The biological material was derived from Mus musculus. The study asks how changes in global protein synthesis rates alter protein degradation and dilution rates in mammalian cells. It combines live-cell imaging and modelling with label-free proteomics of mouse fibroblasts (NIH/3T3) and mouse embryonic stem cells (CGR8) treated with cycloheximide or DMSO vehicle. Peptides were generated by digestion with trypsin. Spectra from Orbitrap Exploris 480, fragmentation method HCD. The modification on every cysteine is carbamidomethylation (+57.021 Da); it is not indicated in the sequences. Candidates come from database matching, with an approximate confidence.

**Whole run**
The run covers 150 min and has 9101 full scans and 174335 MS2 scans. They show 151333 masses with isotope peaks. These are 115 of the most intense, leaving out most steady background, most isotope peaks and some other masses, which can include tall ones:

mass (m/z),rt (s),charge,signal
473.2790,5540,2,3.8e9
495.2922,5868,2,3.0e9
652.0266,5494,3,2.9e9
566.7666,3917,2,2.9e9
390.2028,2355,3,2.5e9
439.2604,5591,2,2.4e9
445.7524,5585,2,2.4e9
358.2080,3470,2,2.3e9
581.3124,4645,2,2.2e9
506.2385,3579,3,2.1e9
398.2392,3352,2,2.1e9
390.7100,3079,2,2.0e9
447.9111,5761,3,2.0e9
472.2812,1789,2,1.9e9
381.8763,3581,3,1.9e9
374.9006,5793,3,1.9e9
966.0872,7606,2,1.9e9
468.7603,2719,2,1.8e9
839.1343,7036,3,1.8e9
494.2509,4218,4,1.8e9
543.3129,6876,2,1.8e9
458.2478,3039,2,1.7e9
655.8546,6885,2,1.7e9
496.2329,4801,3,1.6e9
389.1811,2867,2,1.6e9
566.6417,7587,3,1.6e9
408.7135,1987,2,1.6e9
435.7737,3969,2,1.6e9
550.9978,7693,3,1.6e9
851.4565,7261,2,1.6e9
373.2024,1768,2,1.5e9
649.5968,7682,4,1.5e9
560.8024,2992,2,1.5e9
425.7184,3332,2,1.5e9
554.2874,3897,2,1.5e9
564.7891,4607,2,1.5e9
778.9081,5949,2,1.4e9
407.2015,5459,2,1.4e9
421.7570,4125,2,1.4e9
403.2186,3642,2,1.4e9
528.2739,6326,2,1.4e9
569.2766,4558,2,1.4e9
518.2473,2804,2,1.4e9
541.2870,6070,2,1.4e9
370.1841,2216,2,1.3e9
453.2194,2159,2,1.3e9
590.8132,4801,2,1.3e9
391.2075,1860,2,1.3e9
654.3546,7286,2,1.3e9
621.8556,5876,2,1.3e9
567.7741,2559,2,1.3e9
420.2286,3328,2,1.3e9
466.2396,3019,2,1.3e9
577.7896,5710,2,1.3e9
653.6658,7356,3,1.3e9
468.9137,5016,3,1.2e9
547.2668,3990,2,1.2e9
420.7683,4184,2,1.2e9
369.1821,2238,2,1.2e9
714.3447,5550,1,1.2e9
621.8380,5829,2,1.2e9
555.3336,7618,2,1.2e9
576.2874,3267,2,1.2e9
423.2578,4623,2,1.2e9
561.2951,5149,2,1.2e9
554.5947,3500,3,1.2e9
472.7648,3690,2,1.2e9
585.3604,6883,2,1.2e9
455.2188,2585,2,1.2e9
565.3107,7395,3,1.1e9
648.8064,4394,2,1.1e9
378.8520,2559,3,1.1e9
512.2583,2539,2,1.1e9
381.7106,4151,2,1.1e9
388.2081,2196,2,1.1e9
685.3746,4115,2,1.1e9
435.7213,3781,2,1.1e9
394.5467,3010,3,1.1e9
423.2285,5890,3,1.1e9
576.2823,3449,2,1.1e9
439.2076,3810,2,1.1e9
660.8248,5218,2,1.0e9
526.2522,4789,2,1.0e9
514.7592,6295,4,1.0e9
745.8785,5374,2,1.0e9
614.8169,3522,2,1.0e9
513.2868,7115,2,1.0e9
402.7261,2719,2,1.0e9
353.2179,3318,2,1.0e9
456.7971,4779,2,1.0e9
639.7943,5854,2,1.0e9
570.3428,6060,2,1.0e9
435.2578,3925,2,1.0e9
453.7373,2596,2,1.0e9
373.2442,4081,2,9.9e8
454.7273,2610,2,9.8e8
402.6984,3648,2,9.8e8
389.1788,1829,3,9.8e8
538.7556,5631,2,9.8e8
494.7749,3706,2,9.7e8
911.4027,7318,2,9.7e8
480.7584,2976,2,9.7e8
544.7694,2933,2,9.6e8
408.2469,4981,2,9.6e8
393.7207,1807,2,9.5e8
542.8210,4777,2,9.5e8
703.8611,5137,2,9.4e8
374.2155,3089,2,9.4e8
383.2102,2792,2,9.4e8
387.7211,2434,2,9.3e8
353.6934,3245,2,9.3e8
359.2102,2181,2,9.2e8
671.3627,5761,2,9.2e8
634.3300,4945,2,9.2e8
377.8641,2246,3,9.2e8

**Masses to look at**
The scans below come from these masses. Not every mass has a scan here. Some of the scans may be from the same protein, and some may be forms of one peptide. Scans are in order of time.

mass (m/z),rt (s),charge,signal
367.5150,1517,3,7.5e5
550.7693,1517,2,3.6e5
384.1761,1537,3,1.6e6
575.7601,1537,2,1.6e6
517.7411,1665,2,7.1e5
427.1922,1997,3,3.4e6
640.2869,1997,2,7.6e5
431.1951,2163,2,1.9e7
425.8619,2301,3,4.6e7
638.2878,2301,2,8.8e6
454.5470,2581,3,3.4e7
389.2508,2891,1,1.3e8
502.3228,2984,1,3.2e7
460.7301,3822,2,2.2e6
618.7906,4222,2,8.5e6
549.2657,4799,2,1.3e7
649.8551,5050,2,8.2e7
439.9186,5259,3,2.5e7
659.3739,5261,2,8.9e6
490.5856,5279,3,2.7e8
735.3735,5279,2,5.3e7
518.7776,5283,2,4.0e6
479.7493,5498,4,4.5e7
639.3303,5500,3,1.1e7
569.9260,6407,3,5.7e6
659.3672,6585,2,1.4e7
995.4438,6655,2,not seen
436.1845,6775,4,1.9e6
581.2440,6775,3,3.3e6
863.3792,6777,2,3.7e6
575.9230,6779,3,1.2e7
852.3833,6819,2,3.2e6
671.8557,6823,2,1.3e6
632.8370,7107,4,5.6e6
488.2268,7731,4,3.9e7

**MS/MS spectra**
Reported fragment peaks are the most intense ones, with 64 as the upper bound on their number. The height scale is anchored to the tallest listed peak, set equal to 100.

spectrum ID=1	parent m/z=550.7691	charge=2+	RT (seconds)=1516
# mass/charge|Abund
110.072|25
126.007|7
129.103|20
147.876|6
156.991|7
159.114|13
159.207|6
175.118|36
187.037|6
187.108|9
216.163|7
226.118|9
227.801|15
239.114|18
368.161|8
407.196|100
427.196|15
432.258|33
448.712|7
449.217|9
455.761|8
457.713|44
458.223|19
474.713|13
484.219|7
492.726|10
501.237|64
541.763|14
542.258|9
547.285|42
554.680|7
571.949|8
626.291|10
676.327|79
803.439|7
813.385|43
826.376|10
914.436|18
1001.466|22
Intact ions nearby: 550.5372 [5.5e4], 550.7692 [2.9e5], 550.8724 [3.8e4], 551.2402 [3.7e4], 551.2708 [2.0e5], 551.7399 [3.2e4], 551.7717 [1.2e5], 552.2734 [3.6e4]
Plausible peptides:
1. VSTHEDKER, probability 99%
Protein: CWF19-like protein 2 (Cwf19l2, Q8BG79)
What each peak is:
  110.07 imm H
  159.11 a2
  175.12 y1
  187.11 b2
  239.11 internal TH
  407.20 y6^2
  432.26 y3
  448.71 y7-H2O^2
  492.73 y8-NH3^2
  501.24 y8^2
  541.76 p-H2O^2
  542.26 p-NH3^2
  547.29 y4
  676.33 y5
  813.39 y6
  914.44 y7
  1001.47 y8

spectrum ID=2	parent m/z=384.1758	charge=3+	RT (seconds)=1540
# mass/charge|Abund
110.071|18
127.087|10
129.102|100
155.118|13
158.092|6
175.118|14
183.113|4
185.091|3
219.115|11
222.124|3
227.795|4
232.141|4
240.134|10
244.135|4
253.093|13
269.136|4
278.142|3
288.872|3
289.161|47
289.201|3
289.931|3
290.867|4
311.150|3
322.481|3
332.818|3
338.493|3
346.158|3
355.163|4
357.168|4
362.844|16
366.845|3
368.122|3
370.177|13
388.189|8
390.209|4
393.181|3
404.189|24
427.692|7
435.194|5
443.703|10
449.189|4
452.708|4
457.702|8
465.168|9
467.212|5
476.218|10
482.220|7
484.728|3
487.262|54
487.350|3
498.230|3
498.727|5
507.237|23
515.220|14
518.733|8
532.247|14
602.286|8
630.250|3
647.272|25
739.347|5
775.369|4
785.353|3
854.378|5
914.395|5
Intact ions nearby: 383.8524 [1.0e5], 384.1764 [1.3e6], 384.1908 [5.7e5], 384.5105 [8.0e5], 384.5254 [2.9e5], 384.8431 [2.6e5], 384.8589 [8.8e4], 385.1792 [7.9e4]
Plausible peptides:
1. M(+15.99)VEKDQDGGR, probability 99%
Protein: Small ribosomal subunit protein eS19 (Rps19, Q9CZX8)
What each peak is:
  158.09 y1-NH3
  175.12 y1
  183.11 b2-CH4SO
  219.12 a2
  232.14 y2
  289.16 y3
  362.84 p-CH4SO^3
  388.19 y7^2
  404.19 y4
  443.70 y8-H2O^2
  452.71 y8^2
  515.22 y5-NH3
  532.25 y5
  630.25 y6-NH3
  647.27 y6
  775.37 y7

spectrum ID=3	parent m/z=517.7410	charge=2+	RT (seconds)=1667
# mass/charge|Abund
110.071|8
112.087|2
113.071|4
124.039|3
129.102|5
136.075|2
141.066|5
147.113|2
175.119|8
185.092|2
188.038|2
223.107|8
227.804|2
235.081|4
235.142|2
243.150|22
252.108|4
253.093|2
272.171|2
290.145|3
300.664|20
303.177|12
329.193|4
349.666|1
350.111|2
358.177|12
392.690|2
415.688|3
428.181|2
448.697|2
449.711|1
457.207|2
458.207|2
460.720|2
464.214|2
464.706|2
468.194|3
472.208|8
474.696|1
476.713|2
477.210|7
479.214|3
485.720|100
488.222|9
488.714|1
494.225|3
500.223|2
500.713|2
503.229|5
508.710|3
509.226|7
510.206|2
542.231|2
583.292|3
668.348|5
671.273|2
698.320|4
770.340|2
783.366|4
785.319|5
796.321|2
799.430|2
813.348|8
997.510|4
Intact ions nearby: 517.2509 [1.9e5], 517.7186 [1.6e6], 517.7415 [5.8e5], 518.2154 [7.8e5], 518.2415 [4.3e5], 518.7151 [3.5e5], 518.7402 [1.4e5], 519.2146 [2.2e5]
Plausible peptides:
1. NHDHLDQR, probability 99%
Protein: Plexin-A1 (Plxna1, P70206)
What each peak is:
  110.07 imm H
  112.09 imm R-NH3
  175.12 y1
  235.08 b2-NH3
  252.11 b2
  303.18 y2
  350.11 b3-NH3
  460.72 y7^2
  509.23 p-NH3^2
  668.35 y5
  783.37 y6

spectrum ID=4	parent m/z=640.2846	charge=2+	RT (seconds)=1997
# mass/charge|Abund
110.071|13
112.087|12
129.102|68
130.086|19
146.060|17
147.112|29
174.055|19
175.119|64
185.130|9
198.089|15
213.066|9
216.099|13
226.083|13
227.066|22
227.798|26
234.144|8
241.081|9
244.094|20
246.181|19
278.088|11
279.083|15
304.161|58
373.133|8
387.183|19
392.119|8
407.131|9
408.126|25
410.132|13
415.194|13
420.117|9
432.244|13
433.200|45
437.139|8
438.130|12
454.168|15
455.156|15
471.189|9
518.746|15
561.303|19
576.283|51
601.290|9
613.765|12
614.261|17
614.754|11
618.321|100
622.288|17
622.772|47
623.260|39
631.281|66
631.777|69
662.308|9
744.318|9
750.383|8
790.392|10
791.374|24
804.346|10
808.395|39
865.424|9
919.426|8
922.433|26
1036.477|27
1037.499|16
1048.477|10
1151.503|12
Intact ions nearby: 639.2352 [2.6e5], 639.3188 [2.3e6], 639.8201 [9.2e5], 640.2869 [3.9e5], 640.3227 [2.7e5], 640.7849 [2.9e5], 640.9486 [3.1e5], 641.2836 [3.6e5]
Plausible peptides:
1. QDNNW(+3.99)GKEER, probability 90%
Protein: Galectin-3 (Lgals3, P16110)
What each peak is:
  112.09 imm R-NH3
  175.12 y1
  216.10 a2
  226.08 b2-H2O
  227.07 b2-NH3
  244.09 b2
  304.16 y2
  415.19 y3-H2O
  433.20 y3
  454.17 b4-H2O
  455.16 b4-NH3
  518.75 y8^2
  561.30 y4
  601.29 y5-NH3
  618.32 y5
  631.28 p-H2O^2
  631.78 p-NH3^2
  790.39 y6-H2O
  791.37 y6-NH3
  808.40 y6
  922.43 y7
  1036.48 y8
  1151.50 y9

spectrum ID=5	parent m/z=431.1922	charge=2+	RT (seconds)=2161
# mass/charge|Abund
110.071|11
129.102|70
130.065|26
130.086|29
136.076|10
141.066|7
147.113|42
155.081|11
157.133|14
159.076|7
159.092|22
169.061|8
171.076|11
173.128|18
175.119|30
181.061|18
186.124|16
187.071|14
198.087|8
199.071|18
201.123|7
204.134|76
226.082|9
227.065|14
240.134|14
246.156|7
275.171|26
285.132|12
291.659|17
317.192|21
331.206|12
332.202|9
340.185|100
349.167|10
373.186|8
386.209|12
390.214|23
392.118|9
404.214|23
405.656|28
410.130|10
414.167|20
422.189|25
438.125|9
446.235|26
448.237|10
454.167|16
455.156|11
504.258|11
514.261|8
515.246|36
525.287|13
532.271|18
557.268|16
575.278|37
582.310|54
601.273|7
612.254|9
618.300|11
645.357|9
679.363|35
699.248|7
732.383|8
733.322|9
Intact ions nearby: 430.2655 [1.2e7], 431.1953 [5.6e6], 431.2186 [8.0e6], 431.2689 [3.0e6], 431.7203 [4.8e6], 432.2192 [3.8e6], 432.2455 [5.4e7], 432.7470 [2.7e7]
Relative to scan 4, this peptide measures about 418.18 Da lighter. Moved by the same mass: that scan's y6 to 390.21 (y3 here), y7 to 504.26 (y4 here), y8 to 618.30 (y5 here), y9 to 733.32 (y6 here).
Plausible peptides:
1. QDNNWGK, probability 90%
Protein: Galectin-3 (Lgals3, P16110)
What each peak is:
  129.10 y1-H2O
  130.09 y1-NH3
  147.11 y1
  159.09 imm W
  186.12 y2-H2O
  204.13 y2
  226.08 b2-H2O
  227.07 b2-NH3
  373.19 y3-NH3
  390.21 y3
  422.19 p-H2O^2
  454.17 b4-H2O
  455.16 b4-NH3
  504.26 y4
  601.27 y5-NH3
  618.30 y5
  733.32 y6

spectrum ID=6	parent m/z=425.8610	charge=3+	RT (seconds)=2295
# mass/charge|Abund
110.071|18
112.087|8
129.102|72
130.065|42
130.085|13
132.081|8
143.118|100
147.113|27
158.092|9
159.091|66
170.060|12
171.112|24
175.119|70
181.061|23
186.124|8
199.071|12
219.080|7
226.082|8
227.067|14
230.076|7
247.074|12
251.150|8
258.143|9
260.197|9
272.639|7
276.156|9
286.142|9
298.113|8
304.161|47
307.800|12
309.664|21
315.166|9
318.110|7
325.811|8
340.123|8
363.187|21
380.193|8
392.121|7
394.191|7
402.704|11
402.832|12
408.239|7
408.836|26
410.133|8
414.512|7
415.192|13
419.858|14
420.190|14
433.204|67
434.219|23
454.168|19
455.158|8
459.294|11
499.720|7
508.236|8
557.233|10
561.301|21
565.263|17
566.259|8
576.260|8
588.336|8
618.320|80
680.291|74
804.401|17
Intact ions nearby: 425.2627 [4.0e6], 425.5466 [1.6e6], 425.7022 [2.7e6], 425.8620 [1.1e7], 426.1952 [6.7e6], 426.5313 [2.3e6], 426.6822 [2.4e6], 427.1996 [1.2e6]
Relative to scan 4, this peptide measures about 3.99 Da lighter. The peaks in common include scan 4's y1, y2, y3, y4 and y5. Moved by the same mass: that scan's y6 to 804.40.
Plausible peptides:
1. QDNNWGKEER, probability 99%
Protein: Galectin-3 (Lgals3, P16110)
What each peak is:
  112.09 imm R-NH3
  158.09 y1-NH3
  159.09 imm W
  175.12 y1
  186.12 internal GK
  226.08 b2-H2O
  227.07 b2-NH3
  230.08 internal DN
  258.14 internal KE
  272.64 y4-NH3^2
  304.16 y2
  309.66 y5^2
  315.17 internal GKE
  340.12 b3-H2O
  394.19 y6-NH3^2
  402.70 y6^2
  415.19 y3-H2O
  419.86 p-H2O^3
  420.19 p-NH3^3
  433.20 y3
  454.17 b4-H2O
  508.24 y8-NH3^2
  561.30 y4
  618.32 y5
  804.40 y6

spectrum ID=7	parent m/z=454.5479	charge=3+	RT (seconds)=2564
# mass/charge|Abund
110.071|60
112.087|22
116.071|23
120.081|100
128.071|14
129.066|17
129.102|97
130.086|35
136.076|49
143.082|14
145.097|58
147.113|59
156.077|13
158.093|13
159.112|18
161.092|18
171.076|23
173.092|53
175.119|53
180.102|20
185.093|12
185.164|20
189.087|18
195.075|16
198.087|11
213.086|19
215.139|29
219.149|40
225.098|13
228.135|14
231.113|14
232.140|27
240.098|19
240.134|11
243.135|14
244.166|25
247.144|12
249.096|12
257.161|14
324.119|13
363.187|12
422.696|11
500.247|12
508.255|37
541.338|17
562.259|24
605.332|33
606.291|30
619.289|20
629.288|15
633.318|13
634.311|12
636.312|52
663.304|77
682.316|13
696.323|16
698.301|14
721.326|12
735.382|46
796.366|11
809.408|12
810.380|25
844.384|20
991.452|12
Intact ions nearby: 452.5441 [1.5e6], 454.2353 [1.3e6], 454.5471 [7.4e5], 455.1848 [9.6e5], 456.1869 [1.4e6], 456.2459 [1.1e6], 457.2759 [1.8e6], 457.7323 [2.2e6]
Plausible peptides:
1. IEQFSQEHSEK, probability 99%
Protein: CWF19-like protein 2 (Cwf19l2, Q8BG79)
What each peak is:
  110.07 imm H
  120.08 imm F
  129.10 y1-H2O
  130.09 y1-NH3
  147.11 y1
  173.09 y3-H2O^2
  215.14 a2
  243.14 b2
  363.19 y3
  422.70 y7^2
  500.25 y4
  629.29 y5
  844.38 y7
  991.45 y8

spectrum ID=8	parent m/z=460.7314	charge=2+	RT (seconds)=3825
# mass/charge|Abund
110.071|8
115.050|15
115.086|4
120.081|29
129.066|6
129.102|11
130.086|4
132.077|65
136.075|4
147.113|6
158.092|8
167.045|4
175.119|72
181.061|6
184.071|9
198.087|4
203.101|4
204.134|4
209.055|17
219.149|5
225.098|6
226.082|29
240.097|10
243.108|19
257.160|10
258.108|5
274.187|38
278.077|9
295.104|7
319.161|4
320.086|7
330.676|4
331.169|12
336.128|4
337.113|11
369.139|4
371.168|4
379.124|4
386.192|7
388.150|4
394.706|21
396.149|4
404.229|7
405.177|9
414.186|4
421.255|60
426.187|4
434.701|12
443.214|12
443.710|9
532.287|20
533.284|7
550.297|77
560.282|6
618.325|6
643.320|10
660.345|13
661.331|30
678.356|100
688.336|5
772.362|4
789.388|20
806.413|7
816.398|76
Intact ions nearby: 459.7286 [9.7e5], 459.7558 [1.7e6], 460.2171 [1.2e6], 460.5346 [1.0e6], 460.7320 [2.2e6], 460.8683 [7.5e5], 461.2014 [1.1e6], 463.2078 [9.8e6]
Plausible peptides:
1. NQQEFVR, probability 99%
Protein: Small ribosomal subunit protein eS19 (Rps19, Q9CZX8)
What each peak is:
  120.08 imm F
  158.09 y1-NH3
  175.12 y1
  225.10 b2-H2O
  226.08 b2-NH3
  240.10 internal QE-H2O
  243.11 b2
  257.16 y2-NH3
  258.11 internal QE
  274.19 y2
  330.68 y5-H2O^2
  331.17 y5-NH3^2
  371.17 b3
  394.71 y6-H2O^2
  404.23 y3-NH3
  405.18 internal QEF
  421.26 y3
  532.29 y4-H2O
  550.30 y4
  660.35 y5-H2O
  661.33 y5-NH3
  678.36 y5
  789.39 y6-NH3
  806.41 y6

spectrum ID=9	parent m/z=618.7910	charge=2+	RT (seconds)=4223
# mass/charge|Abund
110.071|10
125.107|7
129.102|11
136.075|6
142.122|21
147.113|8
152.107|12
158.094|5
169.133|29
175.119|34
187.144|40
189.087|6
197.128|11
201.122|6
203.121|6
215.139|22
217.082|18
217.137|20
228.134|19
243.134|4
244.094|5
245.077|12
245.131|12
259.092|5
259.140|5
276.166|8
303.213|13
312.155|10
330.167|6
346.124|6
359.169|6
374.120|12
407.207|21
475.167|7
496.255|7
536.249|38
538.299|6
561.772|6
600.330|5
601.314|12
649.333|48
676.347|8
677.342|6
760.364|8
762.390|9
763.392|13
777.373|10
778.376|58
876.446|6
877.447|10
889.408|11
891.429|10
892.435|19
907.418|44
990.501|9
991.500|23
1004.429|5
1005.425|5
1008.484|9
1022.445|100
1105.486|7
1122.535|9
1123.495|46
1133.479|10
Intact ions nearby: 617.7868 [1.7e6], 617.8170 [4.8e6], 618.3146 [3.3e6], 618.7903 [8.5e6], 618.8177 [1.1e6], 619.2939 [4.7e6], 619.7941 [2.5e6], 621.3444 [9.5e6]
Plausible peptides:
1. LTDEEIEMTR, probability 99%
Protein: Mitochondrial-processing peptidase subunit alpha (Pmpca, Q9DC61)
What each peak is:
  158.09 y1-NH3
  175.12 y1
  187.14 a2
  189.09 internal TD-CO
  197.13 b2-H2O
  215.14 b2
  217.08 internal TD
  243.13 internal EI
  245.08 internal DE
  259.09 internal EE
  259.14 y2-NH3
  276.17 y2
  312.16 b3-H2O
  330.17 b3
  346.12 internal TDE
  374.12 internal DEE
  407.21 y3
  475.17 internal TDEE
  536.25 y4
  649.33 y5
  760.36 y6-H2O
  778.38 y6
  889.41 y7-H2O
  907.42 y7
  1004.43 y8-H2O
  1005.43 y8-NH3
  1022.45 y8
  1105.49 y9-H2O
  1123.50 y9
Probable co-eluting peptide: LMVESHYSLR (2+), giving b2 245.13, y4 538.30, y6 762.39, y7 891.43, y8 990.50

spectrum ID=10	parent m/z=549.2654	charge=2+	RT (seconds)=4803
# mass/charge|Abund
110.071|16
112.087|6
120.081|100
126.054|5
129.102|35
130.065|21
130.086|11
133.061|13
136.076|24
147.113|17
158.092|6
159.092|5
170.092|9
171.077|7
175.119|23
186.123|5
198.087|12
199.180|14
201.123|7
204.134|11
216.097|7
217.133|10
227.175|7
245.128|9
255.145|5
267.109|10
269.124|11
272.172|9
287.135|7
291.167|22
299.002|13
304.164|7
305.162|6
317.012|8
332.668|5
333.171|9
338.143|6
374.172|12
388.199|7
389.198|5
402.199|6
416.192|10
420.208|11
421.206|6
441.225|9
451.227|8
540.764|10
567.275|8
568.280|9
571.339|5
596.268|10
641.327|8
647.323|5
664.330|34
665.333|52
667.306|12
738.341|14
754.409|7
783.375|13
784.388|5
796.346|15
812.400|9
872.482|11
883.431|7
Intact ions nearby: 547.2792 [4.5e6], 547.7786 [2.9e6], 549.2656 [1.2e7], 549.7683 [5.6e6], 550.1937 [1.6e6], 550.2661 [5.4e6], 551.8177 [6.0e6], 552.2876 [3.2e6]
Plausible peptides:
1. QSAFPFESGK, probability 99%
Protein: Galectin-3 (Lgals3, P16110)
What each peak is:
  120.08 imm F
  129.10 y1-H2O
  130.09 y1-NH3
  147.11 y1
  186.12 y2-H2O
  198.09 b2-H2O
  204.13 y2
  216.10 b2
  269.12 b3-H2O
  287.14 b3
  291.17 y3
  332.67 y6^2
  374.17 internal PFE
  402.20 y4-H2O
  416.19 b4-H2O
  420.21 y4
  567.28 y5
  664.33 y6

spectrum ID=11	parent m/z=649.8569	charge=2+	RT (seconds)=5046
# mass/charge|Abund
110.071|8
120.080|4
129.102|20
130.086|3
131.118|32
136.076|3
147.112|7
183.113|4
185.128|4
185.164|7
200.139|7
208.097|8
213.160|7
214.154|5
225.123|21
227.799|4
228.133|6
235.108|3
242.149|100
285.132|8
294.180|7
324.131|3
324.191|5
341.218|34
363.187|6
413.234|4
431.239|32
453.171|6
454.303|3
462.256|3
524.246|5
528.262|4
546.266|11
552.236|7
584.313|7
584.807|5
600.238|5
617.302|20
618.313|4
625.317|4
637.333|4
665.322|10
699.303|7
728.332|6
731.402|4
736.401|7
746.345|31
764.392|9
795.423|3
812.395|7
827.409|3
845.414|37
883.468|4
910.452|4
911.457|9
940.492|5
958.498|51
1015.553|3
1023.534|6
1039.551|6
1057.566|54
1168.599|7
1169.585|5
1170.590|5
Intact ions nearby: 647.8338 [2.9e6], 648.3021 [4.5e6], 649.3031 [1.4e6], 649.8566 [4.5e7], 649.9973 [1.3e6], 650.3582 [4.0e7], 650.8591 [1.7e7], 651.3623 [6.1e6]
Plausible peptides:
1. IQVLVEADHFK, probability 99%
Protein: Galectin-3 (Lgals3, P16110)
What each peak is:
  110.07 imm H
  120.08 imm F
  129.10 y1-H2O
  130.09 y1-NH3
  147.11 y1
  185.16 internal VL-CO
  200.14 internal QV-CO
  213.16 internal VL
  214.15 a2
  225.12 b2-NH3
  228.13 internal QV
  242.15 b2
  285.13 internal HF
  294.18 y2
  324.13 internal ADH
  324.19 b3-NH3
  341.22 b3
  431.24 y3
  453.17 internal EADH
  454.30 b4
  546.27 y4
  584.31 y10-H2O^2
  584.81 y10-NH3^2
  617.30 y5
  728.33 y6-H2O
  746.35 y6
  827.41 y7-H2O
  845.41 y7
  940.49 y8-H2O
  958.50 y8
  1039.55 y9-H2O
  1057.57 y9
  1168.60 y10-NH3

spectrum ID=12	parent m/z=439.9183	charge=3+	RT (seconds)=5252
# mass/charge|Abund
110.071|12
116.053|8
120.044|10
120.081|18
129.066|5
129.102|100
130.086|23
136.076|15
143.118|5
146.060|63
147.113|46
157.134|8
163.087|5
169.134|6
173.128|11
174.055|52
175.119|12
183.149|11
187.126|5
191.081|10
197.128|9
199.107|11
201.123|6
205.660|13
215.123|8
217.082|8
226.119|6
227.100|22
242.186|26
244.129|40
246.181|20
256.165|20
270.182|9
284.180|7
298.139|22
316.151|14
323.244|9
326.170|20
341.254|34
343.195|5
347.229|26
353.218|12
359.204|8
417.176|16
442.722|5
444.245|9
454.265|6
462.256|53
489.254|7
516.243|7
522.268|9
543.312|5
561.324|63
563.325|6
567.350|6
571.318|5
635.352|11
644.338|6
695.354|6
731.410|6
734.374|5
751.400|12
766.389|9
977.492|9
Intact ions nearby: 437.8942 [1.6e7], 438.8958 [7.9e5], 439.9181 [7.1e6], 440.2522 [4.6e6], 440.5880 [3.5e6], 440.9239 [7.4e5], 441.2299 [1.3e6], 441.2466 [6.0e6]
Plausible peptides:
1. LKVPEW(+3.99)VDTVK, probability 90%
Protein: Small ribosomal subunit protein eS19 (Rps19, Q9CZX8)
What each peak is:
  129.10 y1-H2O
  130.09 y1-NH3
  147.11 y1
  242.19 b2
  246.18 y2
  284.18 b5^2
  298.14 internal VDT-H2O
  316.15 internal VDT
  323.24 b3-H2O
  326.17 internal VPE
  341.25 b3
  347.23 y3
  417.18 internal PEW(+3.99)
  444.25 y4-H2O
  454.27 internal KVPE
  462.26 y4
  489.25 y8^2
  516.24 internal VPEW(+3.99)
  543.31 y5-H2O
  561.32 y5
  567.35 b5
  734.37 y6-NH3
  751.40 y6
  977.49 y8

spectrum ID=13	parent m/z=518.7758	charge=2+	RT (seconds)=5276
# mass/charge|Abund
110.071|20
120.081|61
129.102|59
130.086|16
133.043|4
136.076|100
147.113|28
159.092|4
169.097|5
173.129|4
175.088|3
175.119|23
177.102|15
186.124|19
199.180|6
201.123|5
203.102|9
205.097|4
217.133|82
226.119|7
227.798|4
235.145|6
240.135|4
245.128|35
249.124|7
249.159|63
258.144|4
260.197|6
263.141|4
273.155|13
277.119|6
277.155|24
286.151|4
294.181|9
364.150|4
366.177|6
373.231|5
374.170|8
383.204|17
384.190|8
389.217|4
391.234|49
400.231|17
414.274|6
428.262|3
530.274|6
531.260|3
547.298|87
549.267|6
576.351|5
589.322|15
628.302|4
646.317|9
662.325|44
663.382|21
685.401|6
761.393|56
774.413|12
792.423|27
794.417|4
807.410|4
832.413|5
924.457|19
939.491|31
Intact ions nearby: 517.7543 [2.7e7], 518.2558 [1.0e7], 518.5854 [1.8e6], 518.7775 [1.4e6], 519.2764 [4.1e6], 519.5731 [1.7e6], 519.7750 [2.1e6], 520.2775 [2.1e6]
Plausible peptides:
1. PFESGKPFK, probability 99%
Protein: Galectin-3 (Lgals3, P16110)
What each peak is:
  120.08 imm F
  129.10 y1-H2O
  130.09 y1-NH3
  147.11 y1
  217.13 a2
  245.13 b2
  273.16 internal SGK
  277.16 y2-NH3
  294.18 y2
  364.15 internal FES
  374.17 b3
  391.23 y3
  576.35 y5
  628.30 b6-H2O
  646.32 b6
  663.38 y6
  774.41 y7-H2O
  792.42 y7
  939.49 y8

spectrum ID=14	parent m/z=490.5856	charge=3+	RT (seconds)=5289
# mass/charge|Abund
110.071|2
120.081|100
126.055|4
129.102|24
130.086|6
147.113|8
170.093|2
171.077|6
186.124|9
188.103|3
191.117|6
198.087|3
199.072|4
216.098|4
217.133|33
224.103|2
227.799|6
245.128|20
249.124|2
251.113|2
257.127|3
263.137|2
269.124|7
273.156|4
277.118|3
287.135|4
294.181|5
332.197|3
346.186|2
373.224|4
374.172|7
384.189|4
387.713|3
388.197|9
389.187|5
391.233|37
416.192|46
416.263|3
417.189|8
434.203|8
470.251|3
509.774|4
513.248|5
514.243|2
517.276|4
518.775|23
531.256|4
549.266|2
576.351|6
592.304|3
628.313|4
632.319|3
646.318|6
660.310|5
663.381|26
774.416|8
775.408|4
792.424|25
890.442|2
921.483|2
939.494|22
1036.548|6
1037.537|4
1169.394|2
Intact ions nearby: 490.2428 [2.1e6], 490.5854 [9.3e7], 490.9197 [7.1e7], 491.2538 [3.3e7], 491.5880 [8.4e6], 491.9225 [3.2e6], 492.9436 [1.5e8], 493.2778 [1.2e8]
Compared with scan 10, the neutral mass is about 372.22 Da heavier. Recurring here: that scan's b2, b3 and y1. Moved by the same mass: that scan's y2 to 576.35 (y5 here), y3 to 663.38 (y6 here), y4 to 792.42 (y7 here), y5 to 939.49 (y8 here), y6 to 1036.55 (y9 here).
Plausible peptides:
1. QSAFPFESGKPFK, probability 99%
Protein: Galectin-3 (Lgals3, P16110)
What each peak is:
  120.08 imm F
  129.10 y1-H2O
  130.09 y1-NH3
  147.11 y1
  186.12 internal GK
  188.10 a2
  198.09 b2-H2O
  199.07 b2-NH3
  216.10 b2
  217.13 internal FP-CO
  245.13 internal FP
  249.12 internal FE-CO
  269.12 b3-H2O
  273.16 internal SGK
  277.12 internal FE
  287.14 b3
  294.18 y2
  332.20 y6^2
  373.22 y3-H2O
  374.17 internal PFE
  387.71 y7-H2O^2
  391.23 y3
  416.19 b4-H2O
  434.20 b4
  470.25 y8^2
  509.77 y9-H2O^2
  513.25 b5-H2O
  518.78 y9^2
  531.26 b5
  576.35 y5
  592.30 y10^2
  646.32 internal PFESGK
  660.31 b6-H2O
  663.38 y6
  774.42 y7-H2O
  792.42 y7
  921.48 y8-H2O
  939.49 y8
  1036.55 y9

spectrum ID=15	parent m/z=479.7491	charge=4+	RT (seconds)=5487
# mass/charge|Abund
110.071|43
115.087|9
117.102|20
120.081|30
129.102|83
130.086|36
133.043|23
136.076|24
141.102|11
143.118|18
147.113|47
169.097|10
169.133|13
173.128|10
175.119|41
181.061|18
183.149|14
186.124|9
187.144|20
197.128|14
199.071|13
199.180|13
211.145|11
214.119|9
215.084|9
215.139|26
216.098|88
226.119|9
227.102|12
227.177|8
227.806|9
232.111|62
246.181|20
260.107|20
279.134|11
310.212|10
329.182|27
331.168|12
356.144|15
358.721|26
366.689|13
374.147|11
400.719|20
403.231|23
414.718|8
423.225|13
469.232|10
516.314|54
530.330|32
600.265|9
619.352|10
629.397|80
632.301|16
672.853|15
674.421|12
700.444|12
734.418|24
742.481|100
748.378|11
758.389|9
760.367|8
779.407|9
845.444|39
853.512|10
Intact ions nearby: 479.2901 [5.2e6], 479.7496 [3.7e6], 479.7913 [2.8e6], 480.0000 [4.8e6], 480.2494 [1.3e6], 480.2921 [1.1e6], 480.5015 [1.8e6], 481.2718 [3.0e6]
Plausible peptides:
1. VCVNVHSFKPEELMVK, probability 99%
Protein: Heat shock protein beta-8 (Hspb8, Q9JK92)
What each peak is:
  110.07 imm H
  120.08 imm F
  129.10 y1-H2O
  130.09 y1-NH3
  133.04 imm C(cam)
  147.11 y1
  232.11 a2
  246.18 y2
  260.11 b2
  356.14 internal PEE
  374.15 internal CVN
  423.23 y7^2
  469.23 internal PEEL
  600.27 internal PEELM
  619.35 y5
  672.85 y11^2
  779.41 y13^2
  845.44 y7

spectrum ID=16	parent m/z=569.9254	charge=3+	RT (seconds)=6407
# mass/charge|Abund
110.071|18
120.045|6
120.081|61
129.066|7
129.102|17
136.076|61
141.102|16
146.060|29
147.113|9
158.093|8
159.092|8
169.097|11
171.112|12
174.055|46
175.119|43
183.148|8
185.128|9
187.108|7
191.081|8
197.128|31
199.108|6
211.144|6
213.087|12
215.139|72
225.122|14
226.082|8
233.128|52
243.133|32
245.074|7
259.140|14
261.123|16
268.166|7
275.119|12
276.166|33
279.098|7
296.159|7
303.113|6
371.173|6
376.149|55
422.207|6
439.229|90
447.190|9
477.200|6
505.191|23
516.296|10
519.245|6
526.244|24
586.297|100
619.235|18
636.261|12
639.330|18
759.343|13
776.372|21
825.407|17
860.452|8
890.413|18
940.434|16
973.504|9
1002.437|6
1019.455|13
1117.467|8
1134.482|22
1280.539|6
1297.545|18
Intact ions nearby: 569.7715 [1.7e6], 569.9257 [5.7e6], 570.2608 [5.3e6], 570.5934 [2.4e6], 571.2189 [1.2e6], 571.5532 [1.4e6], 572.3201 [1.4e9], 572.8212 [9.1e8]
Plausible peptides:
1. ELAPYDENW(+3.99)FYTR, probability 90%
Protein: Small ribosomal subunit protein eS19 (Rps19, Q9CZX8)
What each peak is:
  120.08 imm F
  136.08 imm Y
  141.10 internal AP-CO
  158.09 y1-NH3
  159.09 imm W
  169.10 internal AP
  175.12 y1
  185.13 internal LA
  215.14 a2
  225.12 b2-H2O
  233.13 internal PY-CO
  243.13 b2
  245.07 internal DE
  259.14 y2-NH3
  261.12 internal PY
  276.17 y2
  279.10 internal YD
  296.16 b3-H2O
  376.15 internal PYD
  422.21 y3-NH3
  439.23 y3
  505.19 internal PYDE
  586.30 y4
  619.24 internal PYDEN
  759.34 y5-NH3
  776.37 y5
  890.41 y6
  1002.44 y7-NH3
  1019.46 y7
  1134.48 y8
  1297.55 y9

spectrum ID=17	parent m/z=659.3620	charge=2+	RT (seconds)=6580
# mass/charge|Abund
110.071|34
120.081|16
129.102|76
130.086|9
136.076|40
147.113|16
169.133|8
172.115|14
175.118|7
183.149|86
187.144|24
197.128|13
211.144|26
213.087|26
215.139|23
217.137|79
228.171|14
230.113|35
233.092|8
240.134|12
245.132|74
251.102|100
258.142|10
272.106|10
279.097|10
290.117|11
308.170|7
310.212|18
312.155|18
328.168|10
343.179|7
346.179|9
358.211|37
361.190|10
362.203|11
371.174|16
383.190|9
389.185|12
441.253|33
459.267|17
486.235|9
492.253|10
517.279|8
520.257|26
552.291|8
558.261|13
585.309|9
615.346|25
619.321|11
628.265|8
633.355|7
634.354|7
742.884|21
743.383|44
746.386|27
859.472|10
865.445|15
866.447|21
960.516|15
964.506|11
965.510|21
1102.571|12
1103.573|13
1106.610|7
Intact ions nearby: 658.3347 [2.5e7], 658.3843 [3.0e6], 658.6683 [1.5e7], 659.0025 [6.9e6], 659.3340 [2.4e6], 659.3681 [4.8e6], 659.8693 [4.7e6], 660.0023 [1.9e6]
Plausible peptides:
1. MLITIMGTVKPN, probability 99%
Protein: Galectin-3 (Lgals3, P16110)
What each peak is:
  213.09 y2-NH3
  217.14 a2
  230.11 y2
  245.13 b2
  272.11 internal MGT-H2O
  290.12 internal MGT
  328.17 internal TIM-H2O
  346.18 internal TIM
  358.21 b3
  389.19 internal MGTV
  441.25 b4-H2O
  459.27 b4
  615.35 y6
  746.39 y7
  859.47 y8
  960.52 b9

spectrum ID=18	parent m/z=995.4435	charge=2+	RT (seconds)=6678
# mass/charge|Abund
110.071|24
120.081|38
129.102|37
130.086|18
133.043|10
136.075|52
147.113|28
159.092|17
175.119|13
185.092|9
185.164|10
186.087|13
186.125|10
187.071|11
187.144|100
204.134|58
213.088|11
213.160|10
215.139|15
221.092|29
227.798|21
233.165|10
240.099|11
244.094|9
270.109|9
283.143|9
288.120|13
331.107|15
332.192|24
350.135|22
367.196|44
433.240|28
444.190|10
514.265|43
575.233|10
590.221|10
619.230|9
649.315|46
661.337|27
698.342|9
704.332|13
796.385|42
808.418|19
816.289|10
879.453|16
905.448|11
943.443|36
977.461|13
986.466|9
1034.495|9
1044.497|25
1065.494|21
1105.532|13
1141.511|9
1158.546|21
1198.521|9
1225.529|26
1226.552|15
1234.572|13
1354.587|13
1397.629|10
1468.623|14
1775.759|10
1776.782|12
Plausible peptides:
1. EMGQFYEAESCLIEAGR, probability 70%
Protein: Up-regulator of cell proliferation (Urgcp, Q5NCI0), if the peptide is right
What each peak is:
  120.08 imm F
  133.04 imm C(cam)
  136.08 imm Y
  175.12 y1
  575.23 b5-H2O
  905.45 y8
  1034.50 y9
  1105.53 y10
  1234.57 y11
  1397.63 y12

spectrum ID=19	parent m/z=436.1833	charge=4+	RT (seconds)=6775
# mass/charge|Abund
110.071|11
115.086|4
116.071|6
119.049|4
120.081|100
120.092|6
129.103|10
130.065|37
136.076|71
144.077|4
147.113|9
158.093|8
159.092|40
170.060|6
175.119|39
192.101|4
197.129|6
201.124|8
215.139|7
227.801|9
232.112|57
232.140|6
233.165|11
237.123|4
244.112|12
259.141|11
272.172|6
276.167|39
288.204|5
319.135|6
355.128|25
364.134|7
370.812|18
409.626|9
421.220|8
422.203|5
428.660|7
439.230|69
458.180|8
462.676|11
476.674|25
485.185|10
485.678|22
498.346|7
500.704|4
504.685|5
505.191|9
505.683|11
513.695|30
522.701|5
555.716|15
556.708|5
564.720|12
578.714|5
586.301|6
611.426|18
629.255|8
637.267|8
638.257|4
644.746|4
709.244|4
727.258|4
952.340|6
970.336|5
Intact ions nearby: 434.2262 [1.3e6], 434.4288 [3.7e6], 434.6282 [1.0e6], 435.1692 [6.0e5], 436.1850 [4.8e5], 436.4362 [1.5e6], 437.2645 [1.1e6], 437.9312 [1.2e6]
Against scan 16, the neutral mass is about 33.95 Da heavier. Shared peaks include that scan's y1, y2, y3 and y4.
Plausible peptides:
1. ELAPYDENWFYTR with a calcium ion in place of two protons (+37.947 Da) (unlocalised), probability 90%
Protein: Small ribosomal subunit protein eS19 (Rps19, Q9CZX8)
What each peak is:
  120.08 imm F
  136.08 imm Y
  158.09 y1-NH3
  159.09 imm W
  175.12 y1
  259.14 y2-NH3
  276.17 y2
  421.22 y3-H2O
  422.20 y3-NH3
  439.23 y3
  505.19 internal PYDE
  586.30 y4
  709.24 b6-H2O
  727.26 b6
  952.34 b8-H2O
  970.34 b8

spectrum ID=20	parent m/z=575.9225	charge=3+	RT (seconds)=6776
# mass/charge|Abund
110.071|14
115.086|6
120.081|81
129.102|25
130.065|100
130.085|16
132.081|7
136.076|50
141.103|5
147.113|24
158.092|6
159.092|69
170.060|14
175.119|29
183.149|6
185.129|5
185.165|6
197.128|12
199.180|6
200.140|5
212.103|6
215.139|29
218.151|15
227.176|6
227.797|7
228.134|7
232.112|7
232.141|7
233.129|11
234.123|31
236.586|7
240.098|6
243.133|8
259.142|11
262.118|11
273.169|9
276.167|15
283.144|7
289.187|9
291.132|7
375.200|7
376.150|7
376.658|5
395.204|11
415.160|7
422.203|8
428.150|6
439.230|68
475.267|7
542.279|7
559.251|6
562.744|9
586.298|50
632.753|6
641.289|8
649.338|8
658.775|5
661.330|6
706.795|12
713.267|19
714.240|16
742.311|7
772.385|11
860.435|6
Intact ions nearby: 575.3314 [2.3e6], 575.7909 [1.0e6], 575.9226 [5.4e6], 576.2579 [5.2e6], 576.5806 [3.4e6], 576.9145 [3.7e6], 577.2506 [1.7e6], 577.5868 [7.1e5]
Against scan 19, this peptide measures about 15.96 Da lighter. Recurring here: scan 19's y1, y2, y3 and y4.
Plausible peptides:
1. ELAPYDENWFYTR with a sodium ion in place of a proton (+21.982 Da) (unlocalised), probability 90%
Protein: Small ribosomal subunit protein eS19 (Rps19, Q9CZX8)
What each peak is:
  120.08 imm F
  136.08 imm Y
  158.09 y1-NH3
  159.09 imm W
  175.12 y1
  185.13 internal LA
  215.14 a2
  243.13 b2
  259.14 y2-NH3
  276.17 y2
  376.15 internal PYD
  422.20 y3-NH3
  439.23 y3
  586.30 y4
  706.80 y10^2
  742.31 y11^2
  772.39 y5

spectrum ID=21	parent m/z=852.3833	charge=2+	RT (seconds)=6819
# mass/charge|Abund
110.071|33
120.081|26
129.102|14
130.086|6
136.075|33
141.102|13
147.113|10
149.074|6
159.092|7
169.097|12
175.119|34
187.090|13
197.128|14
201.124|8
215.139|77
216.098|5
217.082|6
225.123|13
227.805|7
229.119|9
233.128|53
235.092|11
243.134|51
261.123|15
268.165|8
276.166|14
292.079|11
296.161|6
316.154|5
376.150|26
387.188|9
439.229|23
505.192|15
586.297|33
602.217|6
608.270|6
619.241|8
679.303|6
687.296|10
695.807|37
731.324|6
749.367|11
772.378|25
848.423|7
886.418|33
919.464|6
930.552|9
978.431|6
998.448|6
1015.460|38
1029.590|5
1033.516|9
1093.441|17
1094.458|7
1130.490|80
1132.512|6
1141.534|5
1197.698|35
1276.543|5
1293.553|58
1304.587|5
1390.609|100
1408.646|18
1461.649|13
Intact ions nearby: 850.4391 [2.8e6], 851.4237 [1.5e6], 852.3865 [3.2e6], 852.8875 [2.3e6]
Relative to scan 16, this peptide measures about 4.00 Da lighter. The peaks in common include scan 16's b2, y1, y2, y3 and y4. Moved by the same mass: that scan's y5 to 772.38, y6 to 886.42, y7 to 1015.46, y8 to 1130.49, y9 to 1293.55.
Plausible peptides:
1. ELAPYDENWFYTR, probability 90%
Protein: Small ribosomal subunit protein eS19 (Rps19, Q9CZX8)
What each peak is:
  120.08 imm F
  136.08 imm Y
  141.10 internal AP-CO
  159.09 imm W
  169.10 internal AP
  175.12 y1
  215.14 a2
  225.12 b2-H2O
  233.13 internal PY-CO
  243.13 b2
  261.12 internal PY
  276.17 y2
  296.16 b3-H2O
  376.15 internal PYD
  439.23 y3
  505.19 internal PYDE
  586.30 y4
  687.30 y10-NH3^2
  695.81 y10^2
  731.32 y11^2
  772.38 y5
  886.42 y6
  1015.46 y7
  1130.49 y8
  1293.55 y9
  1390.61 y10
  1461.65 y11

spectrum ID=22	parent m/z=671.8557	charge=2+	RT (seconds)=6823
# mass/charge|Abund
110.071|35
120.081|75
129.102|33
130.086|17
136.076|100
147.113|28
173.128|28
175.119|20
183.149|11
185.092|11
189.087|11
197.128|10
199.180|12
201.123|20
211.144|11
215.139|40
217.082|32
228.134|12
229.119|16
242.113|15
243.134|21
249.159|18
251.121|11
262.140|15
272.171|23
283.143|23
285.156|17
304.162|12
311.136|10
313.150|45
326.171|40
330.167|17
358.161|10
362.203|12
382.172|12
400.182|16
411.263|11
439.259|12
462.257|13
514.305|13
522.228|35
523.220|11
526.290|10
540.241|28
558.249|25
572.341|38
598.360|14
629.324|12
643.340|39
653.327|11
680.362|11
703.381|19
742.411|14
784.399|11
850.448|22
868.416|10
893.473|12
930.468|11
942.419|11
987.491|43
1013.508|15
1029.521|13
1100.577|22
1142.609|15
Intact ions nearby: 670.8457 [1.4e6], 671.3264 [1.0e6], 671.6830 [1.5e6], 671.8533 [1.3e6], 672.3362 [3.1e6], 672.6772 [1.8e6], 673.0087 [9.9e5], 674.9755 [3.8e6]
Plausible peptides:
1. EIIGGMLDLEPR, probability 99%
Protein: CWF19-like protein 2 (Cwf19l2, Q8BG79)
What each peak is:
  175.12 y1
  215.14 a2
  243.13 b2
  272.17 y2
  629.32 y5
  742.41 y6
  930.47 y8
  987.49 y9
  1100.58 y10

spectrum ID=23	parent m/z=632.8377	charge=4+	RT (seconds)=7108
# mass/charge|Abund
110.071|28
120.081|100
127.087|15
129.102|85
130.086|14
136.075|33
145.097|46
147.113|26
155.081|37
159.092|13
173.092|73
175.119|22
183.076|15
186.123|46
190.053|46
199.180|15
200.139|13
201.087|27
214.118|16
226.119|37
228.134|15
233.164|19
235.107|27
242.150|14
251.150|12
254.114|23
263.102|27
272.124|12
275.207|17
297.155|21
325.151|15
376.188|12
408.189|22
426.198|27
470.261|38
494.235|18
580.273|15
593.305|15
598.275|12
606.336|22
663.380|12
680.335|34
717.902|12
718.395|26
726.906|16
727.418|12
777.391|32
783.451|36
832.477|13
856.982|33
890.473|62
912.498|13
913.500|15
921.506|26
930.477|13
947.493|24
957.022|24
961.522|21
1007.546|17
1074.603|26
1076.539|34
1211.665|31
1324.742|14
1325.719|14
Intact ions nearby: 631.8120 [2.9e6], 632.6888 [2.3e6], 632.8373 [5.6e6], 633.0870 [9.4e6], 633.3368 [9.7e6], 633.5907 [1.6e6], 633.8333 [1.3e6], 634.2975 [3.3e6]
Plausible peptides:
1. EAAATATAEFLQLHLESVEELKK, probability 99%
Protein: Syntaxin-17 (Stx17, Q9D0I4)
What each peak is:
  110.07 imm H
  120.08 imm F
  129.10 y1-H2O
  130.09 y1-NH3
  147.11 y1
  173.09 a2
  183.08 b2-H2O
  201.09 b2
  214.12 internal AAA
  242.15 internal LQ
  251.15 internal LH
  254.11 b3-H2O
  272.12 b3
  275.21 y2
  325.15 b4-H2O
  426.20 b5-H2O
  606.34 y10^2
  717.90 y12-H2O^2
  718.40 y12-NH3^2
  726.91 y12^2
  783.45 y13^2
  832.48 y7
  856.98 y14^2
  912.50 y15-H2O^2
  921.51 y15^2
  957.02 y16^2
  961.52 y8
  1007.55 y17^2
  1074.60 y9
  1211.67 y10
  1324.74 y11

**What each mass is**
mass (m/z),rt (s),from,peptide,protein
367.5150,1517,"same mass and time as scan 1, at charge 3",VSTHEDKER,Cwf19l2
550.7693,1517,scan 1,VSTHEDKER,Cwf19l2
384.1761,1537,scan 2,M(+15.99)VEKDQDGGR,Rps19
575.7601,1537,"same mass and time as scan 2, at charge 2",M(+15.99)VEKDQDGGR,Rps19
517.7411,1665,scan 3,NHDHLDQR,Plxna1
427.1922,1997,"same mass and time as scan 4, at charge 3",QDNNW(+3.99)GKEER,Lgals3
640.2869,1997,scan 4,QDNNW(+3.99)GKEER,Lgals3
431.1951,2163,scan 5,QDNNWGK,Lgals3
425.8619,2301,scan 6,QDNNWGKEER,Lgals3
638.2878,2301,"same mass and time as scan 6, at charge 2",QDNNWGKEER,Lgals3
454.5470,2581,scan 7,IEQFSQEHSEK,Cwf19l2
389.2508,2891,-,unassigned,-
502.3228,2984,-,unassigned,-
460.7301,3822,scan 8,NQQEFVR,Rps19
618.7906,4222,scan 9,LTDEEIEMTR,Pmpca
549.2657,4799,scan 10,QSAFPFESGK,Lgals3
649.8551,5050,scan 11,IQVLVEADHFK,Lgals3
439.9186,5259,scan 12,LKVPEW(+3.99)VDTVK,Rps19
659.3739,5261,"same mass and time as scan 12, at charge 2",LKVPEW(+3.99)VDTVK,Rps19
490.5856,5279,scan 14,QSAFPFESGKPFK,Lgals3
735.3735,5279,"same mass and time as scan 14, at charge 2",QSAFPFESGKPFK,Lgals3
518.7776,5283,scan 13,PFESGKPFK,Lgals3
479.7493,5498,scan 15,VCVNVHSFKPEELMVK,Hspb8
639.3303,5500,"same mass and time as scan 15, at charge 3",VCVNVHSFKPEELMVK,Hspb8
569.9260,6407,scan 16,ELAPYDENW(+3.99)FYTR,Rps19
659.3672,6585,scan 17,MLITIMGTVKPN,Lgals3
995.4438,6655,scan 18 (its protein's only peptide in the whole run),EMGQFYEAESCLIEAGR (uncertain),"Urgcp, if the peptide is right (rests on one peptide)"
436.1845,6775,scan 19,ELAPYDENWFYTR with a calcium ion in place of two protons (+37.947 Da) (unlocalised),Rps19
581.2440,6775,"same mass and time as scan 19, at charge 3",ELAPYDENWFYTR with a calcium ion in place of two protons (+37.947 Da); the site is not settled,Rps19
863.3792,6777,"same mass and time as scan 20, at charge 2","ELAPYDENWFYTR and a sodium ion in place of a proton (+21.982 Da), position not fixed by the fragments",Rps19
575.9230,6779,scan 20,"ELAPYDENWFYTR, carrying a sodium ion in place of a proton (+21.982 Da) at an undetermined site",Rps19
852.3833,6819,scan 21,ELAPYDENWFYTR,Rps19
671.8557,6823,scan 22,EIIGGMLDLEPR,Cwf19l2
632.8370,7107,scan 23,EAAATATAEFLQLHLESVEELKK,Stx17
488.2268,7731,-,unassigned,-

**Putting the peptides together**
- Scans 1, 7 and 22: 3 peptides of CWF19-like protein 2 (Cwf19l2, Q8BG79). These scans cover residues 63-73, 572-580 and 841-852 of its 887 residues.
- Scans 2, 8, 12, 16, 19, 20 and 21: 4 peptides of Small ribosomal subunit protein eS19 (Rps19, Q9CZX8). These scans cover residues 10-16, 28-38, 44-56 and 112-121 of its 145 residues.
- Scans 4, 5, 6, 10, 11, 13, 14 and 17: 7 peptides of Galectin-3 (Lgals3, P16110). These scans cover residues 144-155 and 191-224 of its 264 residues.